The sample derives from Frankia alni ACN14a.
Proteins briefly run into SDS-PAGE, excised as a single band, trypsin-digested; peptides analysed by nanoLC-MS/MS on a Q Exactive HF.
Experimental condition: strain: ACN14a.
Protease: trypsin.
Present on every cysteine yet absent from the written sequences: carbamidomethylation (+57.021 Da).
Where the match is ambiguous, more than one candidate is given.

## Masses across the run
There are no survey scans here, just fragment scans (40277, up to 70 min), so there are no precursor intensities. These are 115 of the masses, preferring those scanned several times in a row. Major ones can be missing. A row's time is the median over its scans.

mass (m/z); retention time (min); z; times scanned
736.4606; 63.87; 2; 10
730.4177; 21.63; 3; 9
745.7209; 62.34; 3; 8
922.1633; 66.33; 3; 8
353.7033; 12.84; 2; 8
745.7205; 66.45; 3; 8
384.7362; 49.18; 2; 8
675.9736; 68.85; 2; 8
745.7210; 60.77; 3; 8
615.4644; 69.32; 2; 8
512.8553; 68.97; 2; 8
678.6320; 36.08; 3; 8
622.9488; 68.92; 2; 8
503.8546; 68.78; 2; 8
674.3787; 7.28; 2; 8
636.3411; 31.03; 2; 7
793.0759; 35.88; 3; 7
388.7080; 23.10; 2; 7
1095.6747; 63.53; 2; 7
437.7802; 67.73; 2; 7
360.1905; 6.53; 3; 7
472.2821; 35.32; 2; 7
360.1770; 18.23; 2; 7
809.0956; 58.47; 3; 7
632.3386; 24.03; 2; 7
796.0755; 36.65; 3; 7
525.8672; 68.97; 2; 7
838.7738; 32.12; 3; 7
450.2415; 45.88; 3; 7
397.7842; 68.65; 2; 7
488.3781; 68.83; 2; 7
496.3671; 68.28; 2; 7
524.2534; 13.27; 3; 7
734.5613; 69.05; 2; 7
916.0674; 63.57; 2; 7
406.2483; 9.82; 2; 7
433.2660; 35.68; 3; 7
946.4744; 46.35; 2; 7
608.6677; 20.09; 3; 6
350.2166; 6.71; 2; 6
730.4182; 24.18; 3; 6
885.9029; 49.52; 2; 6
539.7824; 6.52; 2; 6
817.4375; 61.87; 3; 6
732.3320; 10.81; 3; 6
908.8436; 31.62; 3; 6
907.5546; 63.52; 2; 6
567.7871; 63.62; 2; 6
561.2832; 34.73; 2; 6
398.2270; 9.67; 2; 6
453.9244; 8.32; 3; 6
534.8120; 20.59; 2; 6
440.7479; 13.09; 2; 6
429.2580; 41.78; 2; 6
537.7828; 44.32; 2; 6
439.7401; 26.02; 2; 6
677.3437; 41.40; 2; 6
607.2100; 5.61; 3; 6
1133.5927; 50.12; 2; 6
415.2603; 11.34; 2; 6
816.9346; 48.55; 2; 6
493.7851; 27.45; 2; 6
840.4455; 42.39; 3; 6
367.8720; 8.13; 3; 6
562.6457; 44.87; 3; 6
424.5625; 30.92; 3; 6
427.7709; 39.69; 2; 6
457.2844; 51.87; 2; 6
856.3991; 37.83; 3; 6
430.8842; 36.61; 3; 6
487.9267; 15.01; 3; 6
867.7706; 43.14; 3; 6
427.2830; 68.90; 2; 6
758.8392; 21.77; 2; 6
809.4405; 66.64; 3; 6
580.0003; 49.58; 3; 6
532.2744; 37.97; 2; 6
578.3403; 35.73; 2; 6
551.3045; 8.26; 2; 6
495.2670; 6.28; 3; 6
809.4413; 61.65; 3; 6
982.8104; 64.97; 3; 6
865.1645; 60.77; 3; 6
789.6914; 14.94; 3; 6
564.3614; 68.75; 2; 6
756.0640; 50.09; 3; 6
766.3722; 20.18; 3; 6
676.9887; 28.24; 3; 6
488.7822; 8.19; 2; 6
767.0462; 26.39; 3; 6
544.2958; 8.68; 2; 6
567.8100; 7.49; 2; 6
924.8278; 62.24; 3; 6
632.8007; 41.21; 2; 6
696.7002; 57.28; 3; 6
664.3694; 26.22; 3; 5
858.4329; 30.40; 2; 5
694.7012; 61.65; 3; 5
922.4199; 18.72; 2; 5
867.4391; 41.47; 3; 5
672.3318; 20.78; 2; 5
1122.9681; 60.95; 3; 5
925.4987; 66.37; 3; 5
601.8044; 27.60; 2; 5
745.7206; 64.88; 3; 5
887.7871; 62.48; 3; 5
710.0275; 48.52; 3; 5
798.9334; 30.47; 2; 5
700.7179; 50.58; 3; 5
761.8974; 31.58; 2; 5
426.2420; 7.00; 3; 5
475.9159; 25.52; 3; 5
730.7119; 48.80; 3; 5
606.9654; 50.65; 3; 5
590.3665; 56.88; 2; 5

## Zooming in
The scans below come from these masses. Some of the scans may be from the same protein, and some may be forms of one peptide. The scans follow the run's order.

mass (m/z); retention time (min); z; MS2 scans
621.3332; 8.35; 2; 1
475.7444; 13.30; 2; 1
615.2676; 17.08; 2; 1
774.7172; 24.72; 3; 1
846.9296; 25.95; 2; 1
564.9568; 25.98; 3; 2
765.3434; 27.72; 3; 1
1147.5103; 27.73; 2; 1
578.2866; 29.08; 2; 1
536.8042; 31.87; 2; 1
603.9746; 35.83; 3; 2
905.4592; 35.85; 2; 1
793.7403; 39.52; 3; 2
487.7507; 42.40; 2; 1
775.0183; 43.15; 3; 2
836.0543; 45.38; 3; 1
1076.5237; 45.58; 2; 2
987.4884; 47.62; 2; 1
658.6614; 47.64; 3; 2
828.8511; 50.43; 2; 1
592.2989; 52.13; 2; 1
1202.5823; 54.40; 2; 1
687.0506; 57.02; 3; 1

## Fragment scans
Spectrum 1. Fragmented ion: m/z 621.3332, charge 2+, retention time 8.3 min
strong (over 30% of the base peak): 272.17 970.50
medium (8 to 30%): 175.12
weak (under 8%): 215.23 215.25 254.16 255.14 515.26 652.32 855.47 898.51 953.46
Explained peaks:
  175.12 y1
  254.16 y2-H2O
  255.14 y2-NH3
  272.17 y2
  515.26 DKDR internal
  855.47 b8
  953.46 b9-NH3
  970.50 b9
Leading candidate: AAVVDKDRDPR (probable)

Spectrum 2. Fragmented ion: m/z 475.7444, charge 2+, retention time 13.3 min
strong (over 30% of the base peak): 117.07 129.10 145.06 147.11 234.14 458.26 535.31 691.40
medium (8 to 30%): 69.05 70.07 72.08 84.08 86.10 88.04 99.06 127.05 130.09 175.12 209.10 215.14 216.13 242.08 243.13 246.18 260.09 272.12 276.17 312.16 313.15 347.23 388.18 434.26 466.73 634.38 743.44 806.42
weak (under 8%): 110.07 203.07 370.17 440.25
Explained peaks:
  72.08 Imm-V
  84.08 Imm-K-NH3
  88.04 Imm-D
  117.07 a2
  127.05 b2-H2O
  129.10 y1-H2O
  130.09 y1-NH3
  145.06 b2
  147.11 y1
  203.07 SD internal
  242.08 b3-H2O
  246.18 y2
  260.09 b3
  272.12 DGV internal
  347.23 y3
  434.26 y4
  535.31 y5
  634.38 y6
  691.40 y7
  806.42 y8
Leading candidate: GSDGVTSTVK (confident)

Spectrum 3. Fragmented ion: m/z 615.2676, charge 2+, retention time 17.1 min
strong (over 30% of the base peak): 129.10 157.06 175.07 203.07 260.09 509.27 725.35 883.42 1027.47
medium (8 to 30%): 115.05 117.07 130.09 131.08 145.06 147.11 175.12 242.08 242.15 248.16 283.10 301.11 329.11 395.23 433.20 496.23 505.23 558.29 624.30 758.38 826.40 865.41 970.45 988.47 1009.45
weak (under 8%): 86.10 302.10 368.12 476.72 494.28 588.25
Explained peaks:
  117.07 GS-CO internal
  129.10 y1-H2O
  130.09 y1-NH3
  145.06 GS internal
  147.11 y1
  175.07 a2
  203.07 b2
  242.08 b3-H2O
  248.16 y2
  260.09 b3
  329.11 b4-H2O
  395.23 y3
  433.20 y8-H2O^2
  476.72 y9-H2O^2
  505.23 y10-H2O^2
  509.27 y4
  624.30 y5
  725.35 y6
  826.40 y7
  865.41 y8-H2O
  883.42 y8
  970.45 y9
  1009.45 y10-H2O
  1027.47 y10
Leading candidate: SDGSGTTDNFTK (confident)

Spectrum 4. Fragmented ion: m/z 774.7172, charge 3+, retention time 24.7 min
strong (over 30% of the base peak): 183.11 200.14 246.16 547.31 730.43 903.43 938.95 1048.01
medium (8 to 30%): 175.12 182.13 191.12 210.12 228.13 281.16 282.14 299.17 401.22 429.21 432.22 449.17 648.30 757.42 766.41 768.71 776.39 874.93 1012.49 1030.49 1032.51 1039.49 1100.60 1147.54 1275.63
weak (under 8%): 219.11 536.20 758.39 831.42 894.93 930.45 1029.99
Explained peaks:
  175.12 y1
  191.12 AF-CO internal
  200.14 a2
  210.12 b2-H2O
  219.11 AF internal
  228.13 b2
  246.16 y2
  281.16 b3-H2O
  282.14 b3-NH3
  299.17 b3
  429.21 b4-NH3
  432.22 y4
  648.30 y6
  758.39 y7-H2O
  768.71 p-H2O^3
  776.39 y7
  874.93 y16^2
  894.93 y17-NH3^2
  903.43 y17^2
  930.45 y18-NH3^2
  938.95 y18^2
  1012.49 y19^2
  1029.99 b20-H2O^2
  1030.49 b11-NH3
  1032.51 y9
  1039.49 y20-NH3^2
  1048.01 y20^2
  1147.54 y10
  1275.63 y11
Leading candidate: QVAFAGSDSALKDQQKTDADAR (confident)

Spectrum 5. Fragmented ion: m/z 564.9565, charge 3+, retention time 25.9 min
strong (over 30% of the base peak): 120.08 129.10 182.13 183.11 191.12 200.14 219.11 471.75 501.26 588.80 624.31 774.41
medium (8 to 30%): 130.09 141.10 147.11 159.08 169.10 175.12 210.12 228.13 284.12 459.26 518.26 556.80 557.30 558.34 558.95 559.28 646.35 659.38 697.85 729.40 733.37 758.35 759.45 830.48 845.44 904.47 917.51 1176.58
Relative to scan 4, this peptide measures about 629.28 Da lighter. The peaks in common include that scan's b2. Shifted by that mass, divided by the ion's charge: that scan's y10 to 518.26 (y4 here), y11 to 646.35 (y5 here), y17^2 to 588.80 (y11^2 here), y18^2 to 624.31 (y12^2 here), y19^2 to 697.85 (y13^2 here).
Explained peaks:
  120.08 Imm-F
  129.10 y1-H2O
  130.09 y1-NH3
  147.11 y1
  159.08 SA internal
  191.12 AF-CO internal
  200.14 a2
  210.12 b2-H2O
  219.11 AF internal
  228.13 b2
  459.26 y8^2
  518.26 y4
  558.95 p-H2O^3
  559.28 p-NH3^3
  588.80 y11^2
  624.31 y12^2
  646.35 y5
  697.85 y13^2
  733.37 y14^2
  758.35 b8-H2O
  830.48 y7
  917.51 y8
  1176.58 y11
Leading candidate: QVAFAGSDSALKDQQK (confident)

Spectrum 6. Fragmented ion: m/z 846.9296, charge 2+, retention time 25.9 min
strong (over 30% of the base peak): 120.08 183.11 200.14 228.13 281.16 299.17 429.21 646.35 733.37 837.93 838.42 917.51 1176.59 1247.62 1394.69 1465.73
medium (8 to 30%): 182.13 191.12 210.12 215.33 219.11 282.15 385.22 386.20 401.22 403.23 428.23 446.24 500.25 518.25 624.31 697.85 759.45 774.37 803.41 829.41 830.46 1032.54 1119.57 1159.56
Same neutral mass as scan 5, at another charge and at about the same time. Shared peaks include that scan's y4, y5, y7, y8, y11, y12^2, y13^2 and y14^2.
Explained peaks:
  120.08 Imm-F
  191.12 AF-CO internal
  200.14 a2
  210.12 b2-H2O
  219.11 AF internal
  228.13 b2
  281.16 b3-H2O
  282.15 b3-NH3
  299.17 b3
  385.22 y3-H2O
  386.20 y3-NH3
  403.23 y3
  428.23 b4-H2O
  429.21 b4-NH3
  446.24 b4
  500.25 b5-NH3
  518.25 y4
  624.31 y12^2
  646.35 y5
  697.85 y13^2
  733.37 y14^2
  759.45 y6
  774.37 y15-NH3^2
  830.46 y7
  837.93 p-H2O^2
  838.42 p-NH3^2
  917.51 y8
  1032.54 y9
  1119.57 y10
  1159.56 y11-NH3
  1176.59 y11
  1247.62 y12
  1394.69 y13
  1465.73 y14
Leading candidate: QVAFAGSDSALKDQQK (confident)

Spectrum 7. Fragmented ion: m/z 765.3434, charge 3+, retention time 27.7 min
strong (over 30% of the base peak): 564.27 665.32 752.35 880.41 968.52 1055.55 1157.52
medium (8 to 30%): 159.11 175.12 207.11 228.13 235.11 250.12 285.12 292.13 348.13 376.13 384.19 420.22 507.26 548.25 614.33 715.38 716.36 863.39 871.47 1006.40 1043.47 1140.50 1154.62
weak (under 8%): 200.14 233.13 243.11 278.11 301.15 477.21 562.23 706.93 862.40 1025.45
Explained peaks:
  175.12 y1
  200.14 IN-CO internal
  207.11 a2
  228.13 IN internal
  235.11 b2
  243.11 QN internal
  250.12 NY-CO internal
  278.11 NY internal
  292.13 YQ internal
  376.13 ACSG internal
  420.22 y4
  477.21 b4
  507.26 y5
  548.25 b5
  564.27 y6
  665.32 y7
  752.35 y8
  862.40 y9-H2O
  880.41 y9
  1006.40 b10-H2O
  1043.47 y10
  1157.52 y11
Leading candidate: AYQNACSGATINYQSTGSSTGR (confident)

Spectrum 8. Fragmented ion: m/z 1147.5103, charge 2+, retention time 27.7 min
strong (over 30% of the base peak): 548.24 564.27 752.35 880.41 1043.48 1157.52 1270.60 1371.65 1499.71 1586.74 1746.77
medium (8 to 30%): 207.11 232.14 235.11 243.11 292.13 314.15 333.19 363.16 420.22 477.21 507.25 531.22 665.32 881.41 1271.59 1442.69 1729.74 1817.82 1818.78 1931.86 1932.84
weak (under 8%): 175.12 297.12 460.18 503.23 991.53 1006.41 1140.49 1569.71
The same neutral mass as scan 7, at another charge and at about the same time. The peaks in common include scan 7's y4, y5, y6, y7, y8, y9, y10 and y11.
Explained peaks:
  175.12 y1
  207.11 a2
  232.14 y2
  235.11 b2
  243.11 QN internal
  292.13 YQ internal
  314.15 QNA internal
  333.19 y3
  363.16 b3
  420.22 y4
  460.18 b4-NH3
  477.21 b4
  507.25 y5
  531.22 b5-NH3
  548.24 b5
  564.27 y6
  665.32 y7
  752.35 y8
  880.41 y9
  1006.41 b10-H2O
  1043.48 y10
  1140.49 y11-NH3
  1157.52 y11
  1270.60 y12
  1371.65 y13
  1442.69 y14
  1499.71 y15
  1569.71 y16-NH3
  1586.74 y16
  1729.74 y17-NH3
  1746.77 y17
  1817.82 y18
  1931.86 y19
Leading candidate: AYQNACSGATINYQSTGSSTGR (confident)

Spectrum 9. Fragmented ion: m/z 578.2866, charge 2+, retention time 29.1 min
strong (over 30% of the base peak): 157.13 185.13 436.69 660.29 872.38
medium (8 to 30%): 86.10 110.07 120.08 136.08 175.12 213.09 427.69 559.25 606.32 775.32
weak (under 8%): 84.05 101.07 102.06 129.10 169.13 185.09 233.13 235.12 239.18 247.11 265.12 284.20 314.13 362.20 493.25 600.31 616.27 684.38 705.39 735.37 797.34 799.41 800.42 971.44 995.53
Explained peaks:
  86.10 Imm-L/I
  157.13 a2
  185.09 PD-CO internal
  185.13 b2
  213.09 PD internal
  284.20 b3
  314.13 PDT internal
  427.69 y8-H2O^2
  436.69 y8^2
  559.25 y5
  660.29 y6
  775.32 y7
  872.38 y8
  971.44 y9
Leading candidate: ALVPDTPRDDG (confident)

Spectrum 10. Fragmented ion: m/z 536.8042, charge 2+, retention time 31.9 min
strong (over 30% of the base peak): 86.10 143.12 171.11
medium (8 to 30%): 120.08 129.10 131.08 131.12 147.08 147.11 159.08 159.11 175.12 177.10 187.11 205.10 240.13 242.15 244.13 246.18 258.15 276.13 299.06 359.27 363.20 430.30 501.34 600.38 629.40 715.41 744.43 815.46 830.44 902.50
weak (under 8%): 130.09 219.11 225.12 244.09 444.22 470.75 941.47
Explained peaks:
  86.10 Imm-L/I
  129.10 y1-H2O
  130.09 y1-NH3
  131.08 SA-CO internal
  143.12 a2
  147.11 y1
  159.08 SA internal
  171.11 b2
  240.13 b3-H2O
  244.09 DQ internal
  246.18 y2
  258.15 b3
  359.27 y3
  430.30 y4
  501.34 y5
  629.40 y6
  744.43 y7
  815.46 y8
  902.50 y9
Leading candidate: GLSADQAALVK (confident)

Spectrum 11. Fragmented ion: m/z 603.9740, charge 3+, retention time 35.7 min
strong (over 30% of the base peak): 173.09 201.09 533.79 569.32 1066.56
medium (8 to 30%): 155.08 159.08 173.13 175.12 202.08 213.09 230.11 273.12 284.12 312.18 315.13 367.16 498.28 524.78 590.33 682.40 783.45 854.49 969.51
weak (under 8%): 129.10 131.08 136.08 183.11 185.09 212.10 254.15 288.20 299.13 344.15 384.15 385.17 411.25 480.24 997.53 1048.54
Explained peaks:
  131.08 SA-CO internal
  159.08 SA internal
  173.09 a2
  175.12 y1
  185.09 PD-CO internal
  201.09 b2
  202.08 NS internal
  212.10 SAA-H2O internal
  213.09 PD internal
  230.11 SAA internal
  273.12 NSA internal
  284.12 PDA internal
  312.18 y2
  315.13 b3
  344.15 NSAA internal
  384.15 b4-H2O
  385.17 PDAT internal
  411.25 y3
  498.28 y4
  524.78 y10-H2O^2
  533.79 y10^2
  569.32 y5
  590.33 y11^2
  682.40 y6
  783.45 y7
  854.49 y8
  969.51 y9
  1066.56 y10
Leading candidate: AENSAASLPDATIASVHR (confident)

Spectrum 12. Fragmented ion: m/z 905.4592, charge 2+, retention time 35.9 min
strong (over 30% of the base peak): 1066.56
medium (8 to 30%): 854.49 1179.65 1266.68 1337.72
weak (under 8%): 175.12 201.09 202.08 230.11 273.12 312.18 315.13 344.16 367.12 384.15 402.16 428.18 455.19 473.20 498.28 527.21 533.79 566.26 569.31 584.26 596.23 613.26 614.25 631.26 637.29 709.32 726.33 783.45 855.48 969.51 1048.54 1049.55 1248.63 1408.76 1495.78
Same neutral mass as scan 11, at another charge and at about the same time. Recurring here: scan 11's y2, y4, y5, y7, y8, y9, y10 and y10^2.
Explained peaks:
  175.12 y1
  201.09 b2
  202.08 NS internal
  230.11 SAA internal
  273.12 NSA internal
  312.18 y2
  315.13 b3
  344.16 NSAA internal
  384.15 b4-H2O
  402.16 b4
  455.19 b5-H2O
  473.20 b5
  498.28 y4
  527.21 b6-NH3
  533.79 y10^2
  569.31 y5
  631.26 b7
  783.45 y7
  854.49 y8
  969.51 y9
  1066.56 y10
  1179.65 y11
  1266.68 y12
  1337.72 y13
  1408.76 y14
  1495.78 y15
Leading candidate: AENSAASLPDATIASVHR (confident)

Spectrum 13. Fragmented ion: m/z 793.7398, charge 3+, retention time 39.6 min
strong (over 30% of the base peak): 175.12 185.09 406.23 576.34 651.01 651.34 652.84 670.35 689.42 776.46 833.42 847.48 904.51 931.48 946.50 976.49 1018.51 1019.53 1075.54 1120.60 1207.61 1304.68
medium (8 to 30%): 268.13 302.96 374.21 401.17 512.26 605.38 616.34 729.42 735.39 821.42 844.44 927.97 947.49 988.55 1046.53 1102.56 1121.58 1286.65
Explained peaks:
  185.09 PS internal
  401.17 PSTD internal
  406.23 y4
  576.34 y6
  652.84 y14^2
  670.35 b7
  689.42 y7
  776.46 y8
  833.42 b8
  847.48 y9
  904.51 y10
  946.50 b9
  1019.53 y11
  1075.54 b10
  1102.56 y12-H2O
  1120.60 y12
  1207.61 y13
  1286.65 y14-H2O
  1304.68 y14
Leading candidate: VKNAAGEYIEPSTDGASLGLSTAK (confident)

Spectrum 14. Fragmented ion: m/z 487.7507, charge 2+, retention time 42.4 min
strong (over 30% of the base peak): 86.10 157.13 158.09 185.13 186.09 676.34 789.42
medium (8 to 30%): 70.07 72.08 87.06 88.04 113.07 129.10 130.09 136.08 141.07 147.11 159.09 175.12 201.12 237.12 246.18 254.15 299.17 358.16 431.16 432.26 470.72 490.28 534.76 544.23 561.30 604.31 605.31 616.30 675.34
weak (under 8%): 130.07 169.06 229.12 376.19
Explained peaks:
  72.08 Imm-V
  86.10 Imm-L/I
  87.06 a1
  88.04 Imm-D
  129.10 y1-H2O
  130.09 y1-NH3
  147.11 y1
  157.13 AI-CO internal
  158.09 a2
  159.09 Imm-W
  169.06 b2-NH3
  185.13 AI internal
  186.09 b2
  201.12 ID-CO internal
  229.12 ID internal
  246.18 y2
  299.17 b3
  358.16 IDE internal
  431.16 DEW internal
  432.26 y3
  561.30 y4
  676.34 y5
  789.42 y6
Leading candidate: NAIDEWVK (confident)

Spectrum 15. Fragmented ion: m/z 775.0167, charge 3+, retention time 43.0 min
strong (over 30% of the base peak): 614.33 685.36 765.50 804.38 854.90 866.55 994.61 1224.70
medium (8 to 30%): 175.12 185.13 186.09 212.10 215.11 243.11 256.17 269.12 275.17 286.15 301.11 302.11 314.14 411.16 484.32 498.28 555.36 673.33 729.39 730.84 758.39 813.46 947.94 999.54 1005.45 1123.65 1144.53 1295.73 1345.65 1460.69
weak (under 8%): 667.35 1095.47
Explained peaks:
  186.09 b3
  212.10 PGG internal
  215.11 a4
  243.11 b4
  275.17 y3
  286.15 a5
  301.11 GGAD internal
  302.11 DW internal
  314.14 b5
  411.16 b6-H2O
  614.33 y7
  673.33 y14^2
  685.36 y8
  730.84 y15^2
  804.38 y16^2
  813.46 y9
  854.90 y17^2
  947.94 y18^2
  999.54 y10
  1005.45 y19^2
  1345.65 y14
  1460.69 y15
Leading candidate: GAGGADWTFDSGSDWKAPGGQGAK (confident)

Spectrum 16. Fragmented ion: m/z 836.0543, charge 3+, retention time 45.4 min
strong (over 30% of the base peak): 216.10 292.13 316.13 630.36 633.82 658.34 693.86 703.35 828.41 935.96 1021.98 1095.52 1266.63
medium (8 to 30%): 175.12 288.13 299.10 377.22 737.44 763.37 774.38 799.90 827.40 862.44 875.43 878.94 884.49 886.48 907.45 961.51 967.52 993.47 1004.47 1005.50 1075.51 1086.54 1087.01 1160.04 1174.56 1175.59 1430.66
Explained peaks:
  175.12 y1
  288.13 a2
  316.13 b2
  630.36 y6
  658.34 y12^2
  693.86 y13^2
  799.90 y15^2
  828.41 y16^2
  878.94 y17^2
  907.45 y18^2
  935.96 y19^2
  993.47 y20^2
  1005.50 y9
  1021.98 y21^2
  1087.01 y22-NH3^2
  1095.52 y22^2
  1160.04 y23^2
Leading candidate: WEFGDGGTGPDAPGRPYDSAISPR as its M+1 isotope (confident)

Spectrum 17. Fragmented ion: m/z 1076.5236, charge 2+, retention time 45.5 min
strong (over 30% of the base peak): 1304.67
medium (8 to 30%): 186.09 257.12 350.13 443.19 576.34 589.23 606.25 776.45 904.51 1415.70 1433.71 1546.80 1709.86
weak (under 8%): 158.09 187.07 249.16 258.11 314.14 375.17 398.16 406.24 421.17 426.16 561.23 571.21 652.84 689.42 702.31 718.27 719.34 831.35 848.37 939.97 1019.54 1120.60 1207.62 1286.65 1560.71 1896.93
Relative to scan 13, the neutral mass is about 227.16 Da lighter. The peaks in common include that scan's y7, y8, y10, y11, y12, y13, y14 and y14^2. Moved by the same mass: that scan's b7 to 443.19 (b5 here), b8 to 606.25 (b6 here), b9 to 719.34 (b7 here), b10 to 848.37 (b8 here).
Explained peaks:
  158.09 a2
  186.09 b2
  187.07 GE internal
  257.12 b3
  258.11 AGE internal
  314.14 b4
  350.13 GEY internal
  421.17 AGEY internal
  426.16 b5-NH3
  443.19 b5
  576.34 y6
  589.23 b6-NH3
  606.25 b6
  652.84 y14^2
  689.42 y7
  702.31 b7-NH3
  719.34 b7
  776.45 y8
  831.35 b8-NH3
  848.37 b8
  904.51 y10
  1019.54 y11
  1120.60 y12
  1207.62 y13
  1286.65 y14-H2O
  1304.67 y14
  1415.70 y15-H2O
  1433.71 y15
  1546.80 y16
  1709.86 y17
Leading candidate: NAAGEYIEPSTDGASLGLSTAK (confident)

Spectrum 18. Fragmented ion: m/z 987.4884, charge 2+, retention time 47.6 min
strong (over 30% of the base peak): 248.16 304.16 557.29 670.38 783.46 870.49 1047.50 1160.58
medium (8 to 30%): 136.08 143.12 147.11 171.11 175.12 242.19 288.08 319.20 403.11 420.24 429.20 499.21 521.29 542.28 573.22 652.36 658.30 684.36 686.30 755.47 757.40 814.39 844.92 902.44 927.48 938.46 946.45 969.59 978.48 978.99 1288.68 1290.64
Explained peaks:
  136.08 Imm-Y
  143.12 a2
  147.11 y1
  171.11 b2
  242.19 LK internal
  248.16 y2
  288.08 DGD internal
  319.20 y3
  403.11 DGDD internal
  420.24 y4
  521.29 y5
  573.22 b6
  658.30 a7
  684.36 y6
  686.30 b7
  814.39 b8
  844.92 y15^2
  902.44 y16^2
  927.48 b9
  946.45 y8
  978.48 p-H2O^2
  978.99 p-NH3^2
  1047.50 y9
  1160.58 y10
  1288.68 y11
Leading candidate: VADGDDLKLTFDYTTATK (confident)

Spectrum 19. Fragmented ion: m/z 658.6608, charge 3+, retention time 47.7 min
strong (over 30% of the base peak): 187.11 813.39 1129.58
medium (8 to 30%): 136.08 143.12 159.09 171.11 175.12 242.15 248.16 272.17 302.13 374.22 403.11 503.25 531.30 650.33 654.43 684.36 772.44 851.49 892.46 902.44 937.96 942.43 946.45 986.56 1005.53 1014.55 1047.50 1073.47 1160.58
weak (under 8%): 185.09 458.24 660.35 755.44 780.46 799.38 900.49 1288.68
The same neutral mass as scan 18, in a different charge state and at about the same time. The peaks in common include that scan's b2, y2, y6, y8, y9, y10, y11 and y16^2.
Explained peaks:
  136.08 Imm-Y
  143.12 a2
  171.11 b2
  248.16 y2
  403.11 DGDD internal
  684.36 y6
  799.38 y7
  902.44 y16^2
  937.96 y17^2
  946.45 y8
  1047.50 y9
  1160.58 y10
  1288.68 y11
Leading candidate: VADGDDLKLTFDYTTATK (confident)
Likely co-fragmented peptide: KMTAVQLQMEYFEQAR, charge 3, m/z 658.33; its peaks: y1 175.12, y3 374.22, y4 503.25, b5 531.30, y5 650.33, b7 772.44, y6 813.39, b8 900.49, y7 942.43, y8 1073.47

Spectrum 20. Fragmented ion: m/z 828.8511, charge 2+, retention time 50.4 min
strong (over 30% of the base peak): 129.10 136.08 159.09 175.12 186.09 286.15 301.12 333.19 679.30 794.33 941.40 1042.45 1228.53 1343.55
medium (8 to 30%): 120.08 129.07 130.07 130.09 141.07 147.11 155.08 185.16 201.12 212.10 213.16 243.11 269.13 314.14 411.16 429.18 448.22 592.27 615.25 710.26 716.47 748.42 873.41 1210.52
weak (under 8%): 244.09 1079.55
Relative to scan 15, the neutral mass is about 666.34 Da lighter. Recurring here: that scan's b3, b4 and b5. Moved by the same mass: that scan's y9 to 147.11 (y1 here), y10 to 333.19 (y2 here), y14 to 679.30 (y6 here).
Explained peaks:
  120.08 Imm-F
  129.07 b2
  129.10 y1-H2O
  130.09 y1-NH3
  147.11 y1
  159.09 Imm-W
  186.09 b3
  243.11 b4
  244.09 GAD internal
  286.15 a5
  301.12 GGAD internal
  314.14 b5
  333.19 y2
  411.16 b6-H2O
  429.18 b6
  448.22 y3
  592.27 y5
  615.25 b7
  679.30 y6
  794.33 y7
  941.40 y8
  1042.45 y9
  1210.52 y10-H2O
  1228.53 y10
  1343.55 y11
Leading candidate: GAGGADWTFDSGSDWK (confident)

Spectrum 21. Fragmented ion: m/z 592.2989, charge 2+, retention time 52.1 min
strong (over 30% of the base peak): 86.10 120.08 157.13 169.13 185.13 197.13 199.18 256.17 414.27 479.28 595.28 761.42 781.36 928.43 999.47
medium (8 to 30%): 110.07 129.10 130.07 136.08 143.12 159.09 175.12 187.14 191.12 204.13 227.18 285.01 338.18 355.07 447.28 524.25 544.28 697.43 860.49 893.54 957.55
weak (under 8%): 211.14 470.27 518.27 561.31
Explained peaks:
  86.10 Imm-L/I
  120.08 Imm-F
  136.08 Imm-Y
  157.13 a2
  159.09 Imm-W
  175.12 y1
  185.13 b2
  256.17 b3
  338.18 y2
  524.25 y4
  595.28 y5
  781.36 y6
  928.43 y7
  999.47 y8
Leading candidate: ALAFWAGEYR (confident)
Likely co-fragmented peptide: LIPVSLM[+15.9949]PLGK, charge 2, m/z 592.36; its peaks: y2 204.13, b2 227.18, y4 414.27, y7 761.42, y8 860.49, y9 957.55

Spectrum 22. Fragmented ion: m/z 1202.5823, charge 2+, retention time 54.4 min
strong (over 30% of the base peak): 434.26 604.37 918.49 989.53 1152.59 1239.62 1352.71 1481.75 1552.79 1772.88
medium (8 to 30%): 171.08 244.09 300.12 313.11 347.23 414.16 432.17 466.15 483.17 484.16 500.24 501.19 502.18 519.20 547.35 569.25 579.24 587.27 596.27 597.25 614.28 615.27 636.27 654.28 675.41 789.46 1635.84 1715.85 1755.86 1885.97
Explained peaks:
  171.08 b2-H2O
  244.09 EN internal
  300.12 b3-H2O
  347.23 y3
  414.16 b4-H2O
  432.17 b4
  434.26 y4
  501.19 b5-H2O
  502.18 b5-NH3
  519.20 b5
  547.35 y5
  604.37 y6
  614.28 b6-H2O
  675.41 y7
  918.49 y9
  989.53 y10
  1152.59 y11
  1239.62 y12
  1352.71 y13
  1481.75 y14
  1552.79 y15
  1715.85 y16
  1755.86 y17-NH3
  1772.88 y17
  1885.97 y18
Leading candidate: STENSIGYAELSYAENAGLSTVK (confident)

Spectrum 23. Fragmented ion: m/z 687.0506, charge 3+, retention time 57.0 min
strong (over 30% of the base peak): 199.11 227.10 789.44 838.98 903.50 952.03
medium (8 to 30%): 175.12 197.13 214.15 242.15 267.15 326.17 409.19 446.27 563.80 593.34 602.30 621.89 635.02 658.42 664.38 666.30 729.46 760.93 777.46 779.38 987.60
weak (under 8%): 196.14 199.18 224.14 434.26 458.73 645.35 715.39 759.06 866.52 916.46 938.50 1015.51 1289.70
Explained peaks:
  175.12 y1
  197.13 VP internal
  199.11 PE-CO internal
  227.10 PE internal
  326.17 VPE internal
  446.27 y4
  593.34 y5
  621.89 y11^2
  635.02 y17^3
  664.38 y6
  760.93 y13^2
  777.46 y7
  789.44 y14^2
  838.98 y15^2
  903.50 y16^2
  952.03 y17^2
  987.60 y9
Leading candidate: GVPEVGYDRVPLLAFASLR (confident)

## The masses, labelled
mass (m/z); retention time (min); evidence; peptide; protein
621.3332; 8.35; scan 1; AAVVDKDRDPR; 3-hydroxyisobutyryl-CoA hydrolase (Q0RM03)
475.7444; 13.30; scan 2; GSDGVTSTVK; pstS
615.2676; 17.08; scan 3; SDGSGTTDNFTK; pstS
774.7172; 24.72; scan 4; QVAFAGSDSALKDQQKTDADAR; pstS
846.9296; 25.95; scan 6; QVAFAGSDSALKDQQK; pstS
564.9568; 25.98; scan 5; QVAFAGSDSALKDQQK; pstS
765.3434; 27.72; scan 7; AYQNACSGATINYQSTGSSTGR; pstS
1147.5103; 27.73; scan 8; AYQNACSGATINYQSTGSSTGR; pstS
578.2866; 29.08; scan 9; ALVPDTPRDDG; Esterase/lipase (Q0RFL4)
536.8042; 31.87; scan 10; GLSADQAALVK; pstS
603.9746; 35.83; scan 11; AENSAASLPDATIASVHR; pstS
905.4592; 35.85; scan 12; AENSAASLPDATIASVHR; pstS
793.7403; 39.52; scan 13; VKNAAGEYIEPSTDGASLGLSTAK; pstS
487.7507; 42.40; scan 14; NAIDEWVK; pstS
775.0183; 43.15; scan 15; GAGGADWTFDSGSDWKAPGGQGAK; pstS
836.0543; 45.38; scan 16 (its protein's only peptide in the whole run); WEFGDGGTGPDAPGRPYDSAISPR as its M+1 isotope; PKD domain-containing protein (Q0RFC9) (rests on one peptide)
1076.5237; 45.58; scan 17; NAAGEYIEPSTDGASLGLSTAK; pstS
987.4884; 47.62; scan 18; VADGDDLKLTFDYTTATK; pstS
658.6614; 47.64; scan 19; VADGDDLKLTFDYTTATK; pstS
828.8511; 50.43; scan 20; GAGGADWTFDSGSDWK; pstS
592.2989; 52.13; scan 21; ALAFWAGEYR; 3-hydroxyisobutyryl-CoA hydrolase (Q0RM03)
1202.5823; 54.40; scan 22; STENSIGYAELSYAENAGLSTVK; pstS
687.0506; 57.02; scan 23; GVPEVGYDRVPLLAFASLR; Esterase/lipase (Q0RFL4)

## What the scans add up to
- Scans 1 and 21: 2 peptides of 3-hydroxyisobutyryl-CoA hydrolase (FRAAL2805, Q0RM03). These scans cover residues 135-144 and 363-373 of its 422 residues.
- Scans 2, 3, 4, 5, 6, 7, 8, 10, 11, 12, 13, 14, 15, 17, 18, 19, 20 and 22: 14 peptides of Phosphate-binding protein (pstS, Q0RBM6). These scans cover residues 49-78, 85-106, 159-188, 192-290 and 307-317 of its 356 residues.
- Scans 9 and 23: 2 peptides of Esterase/lipase (FRAAL5088, Q0RFL4). These scans cover residues 157-175 and 255-265 of its 265 residues.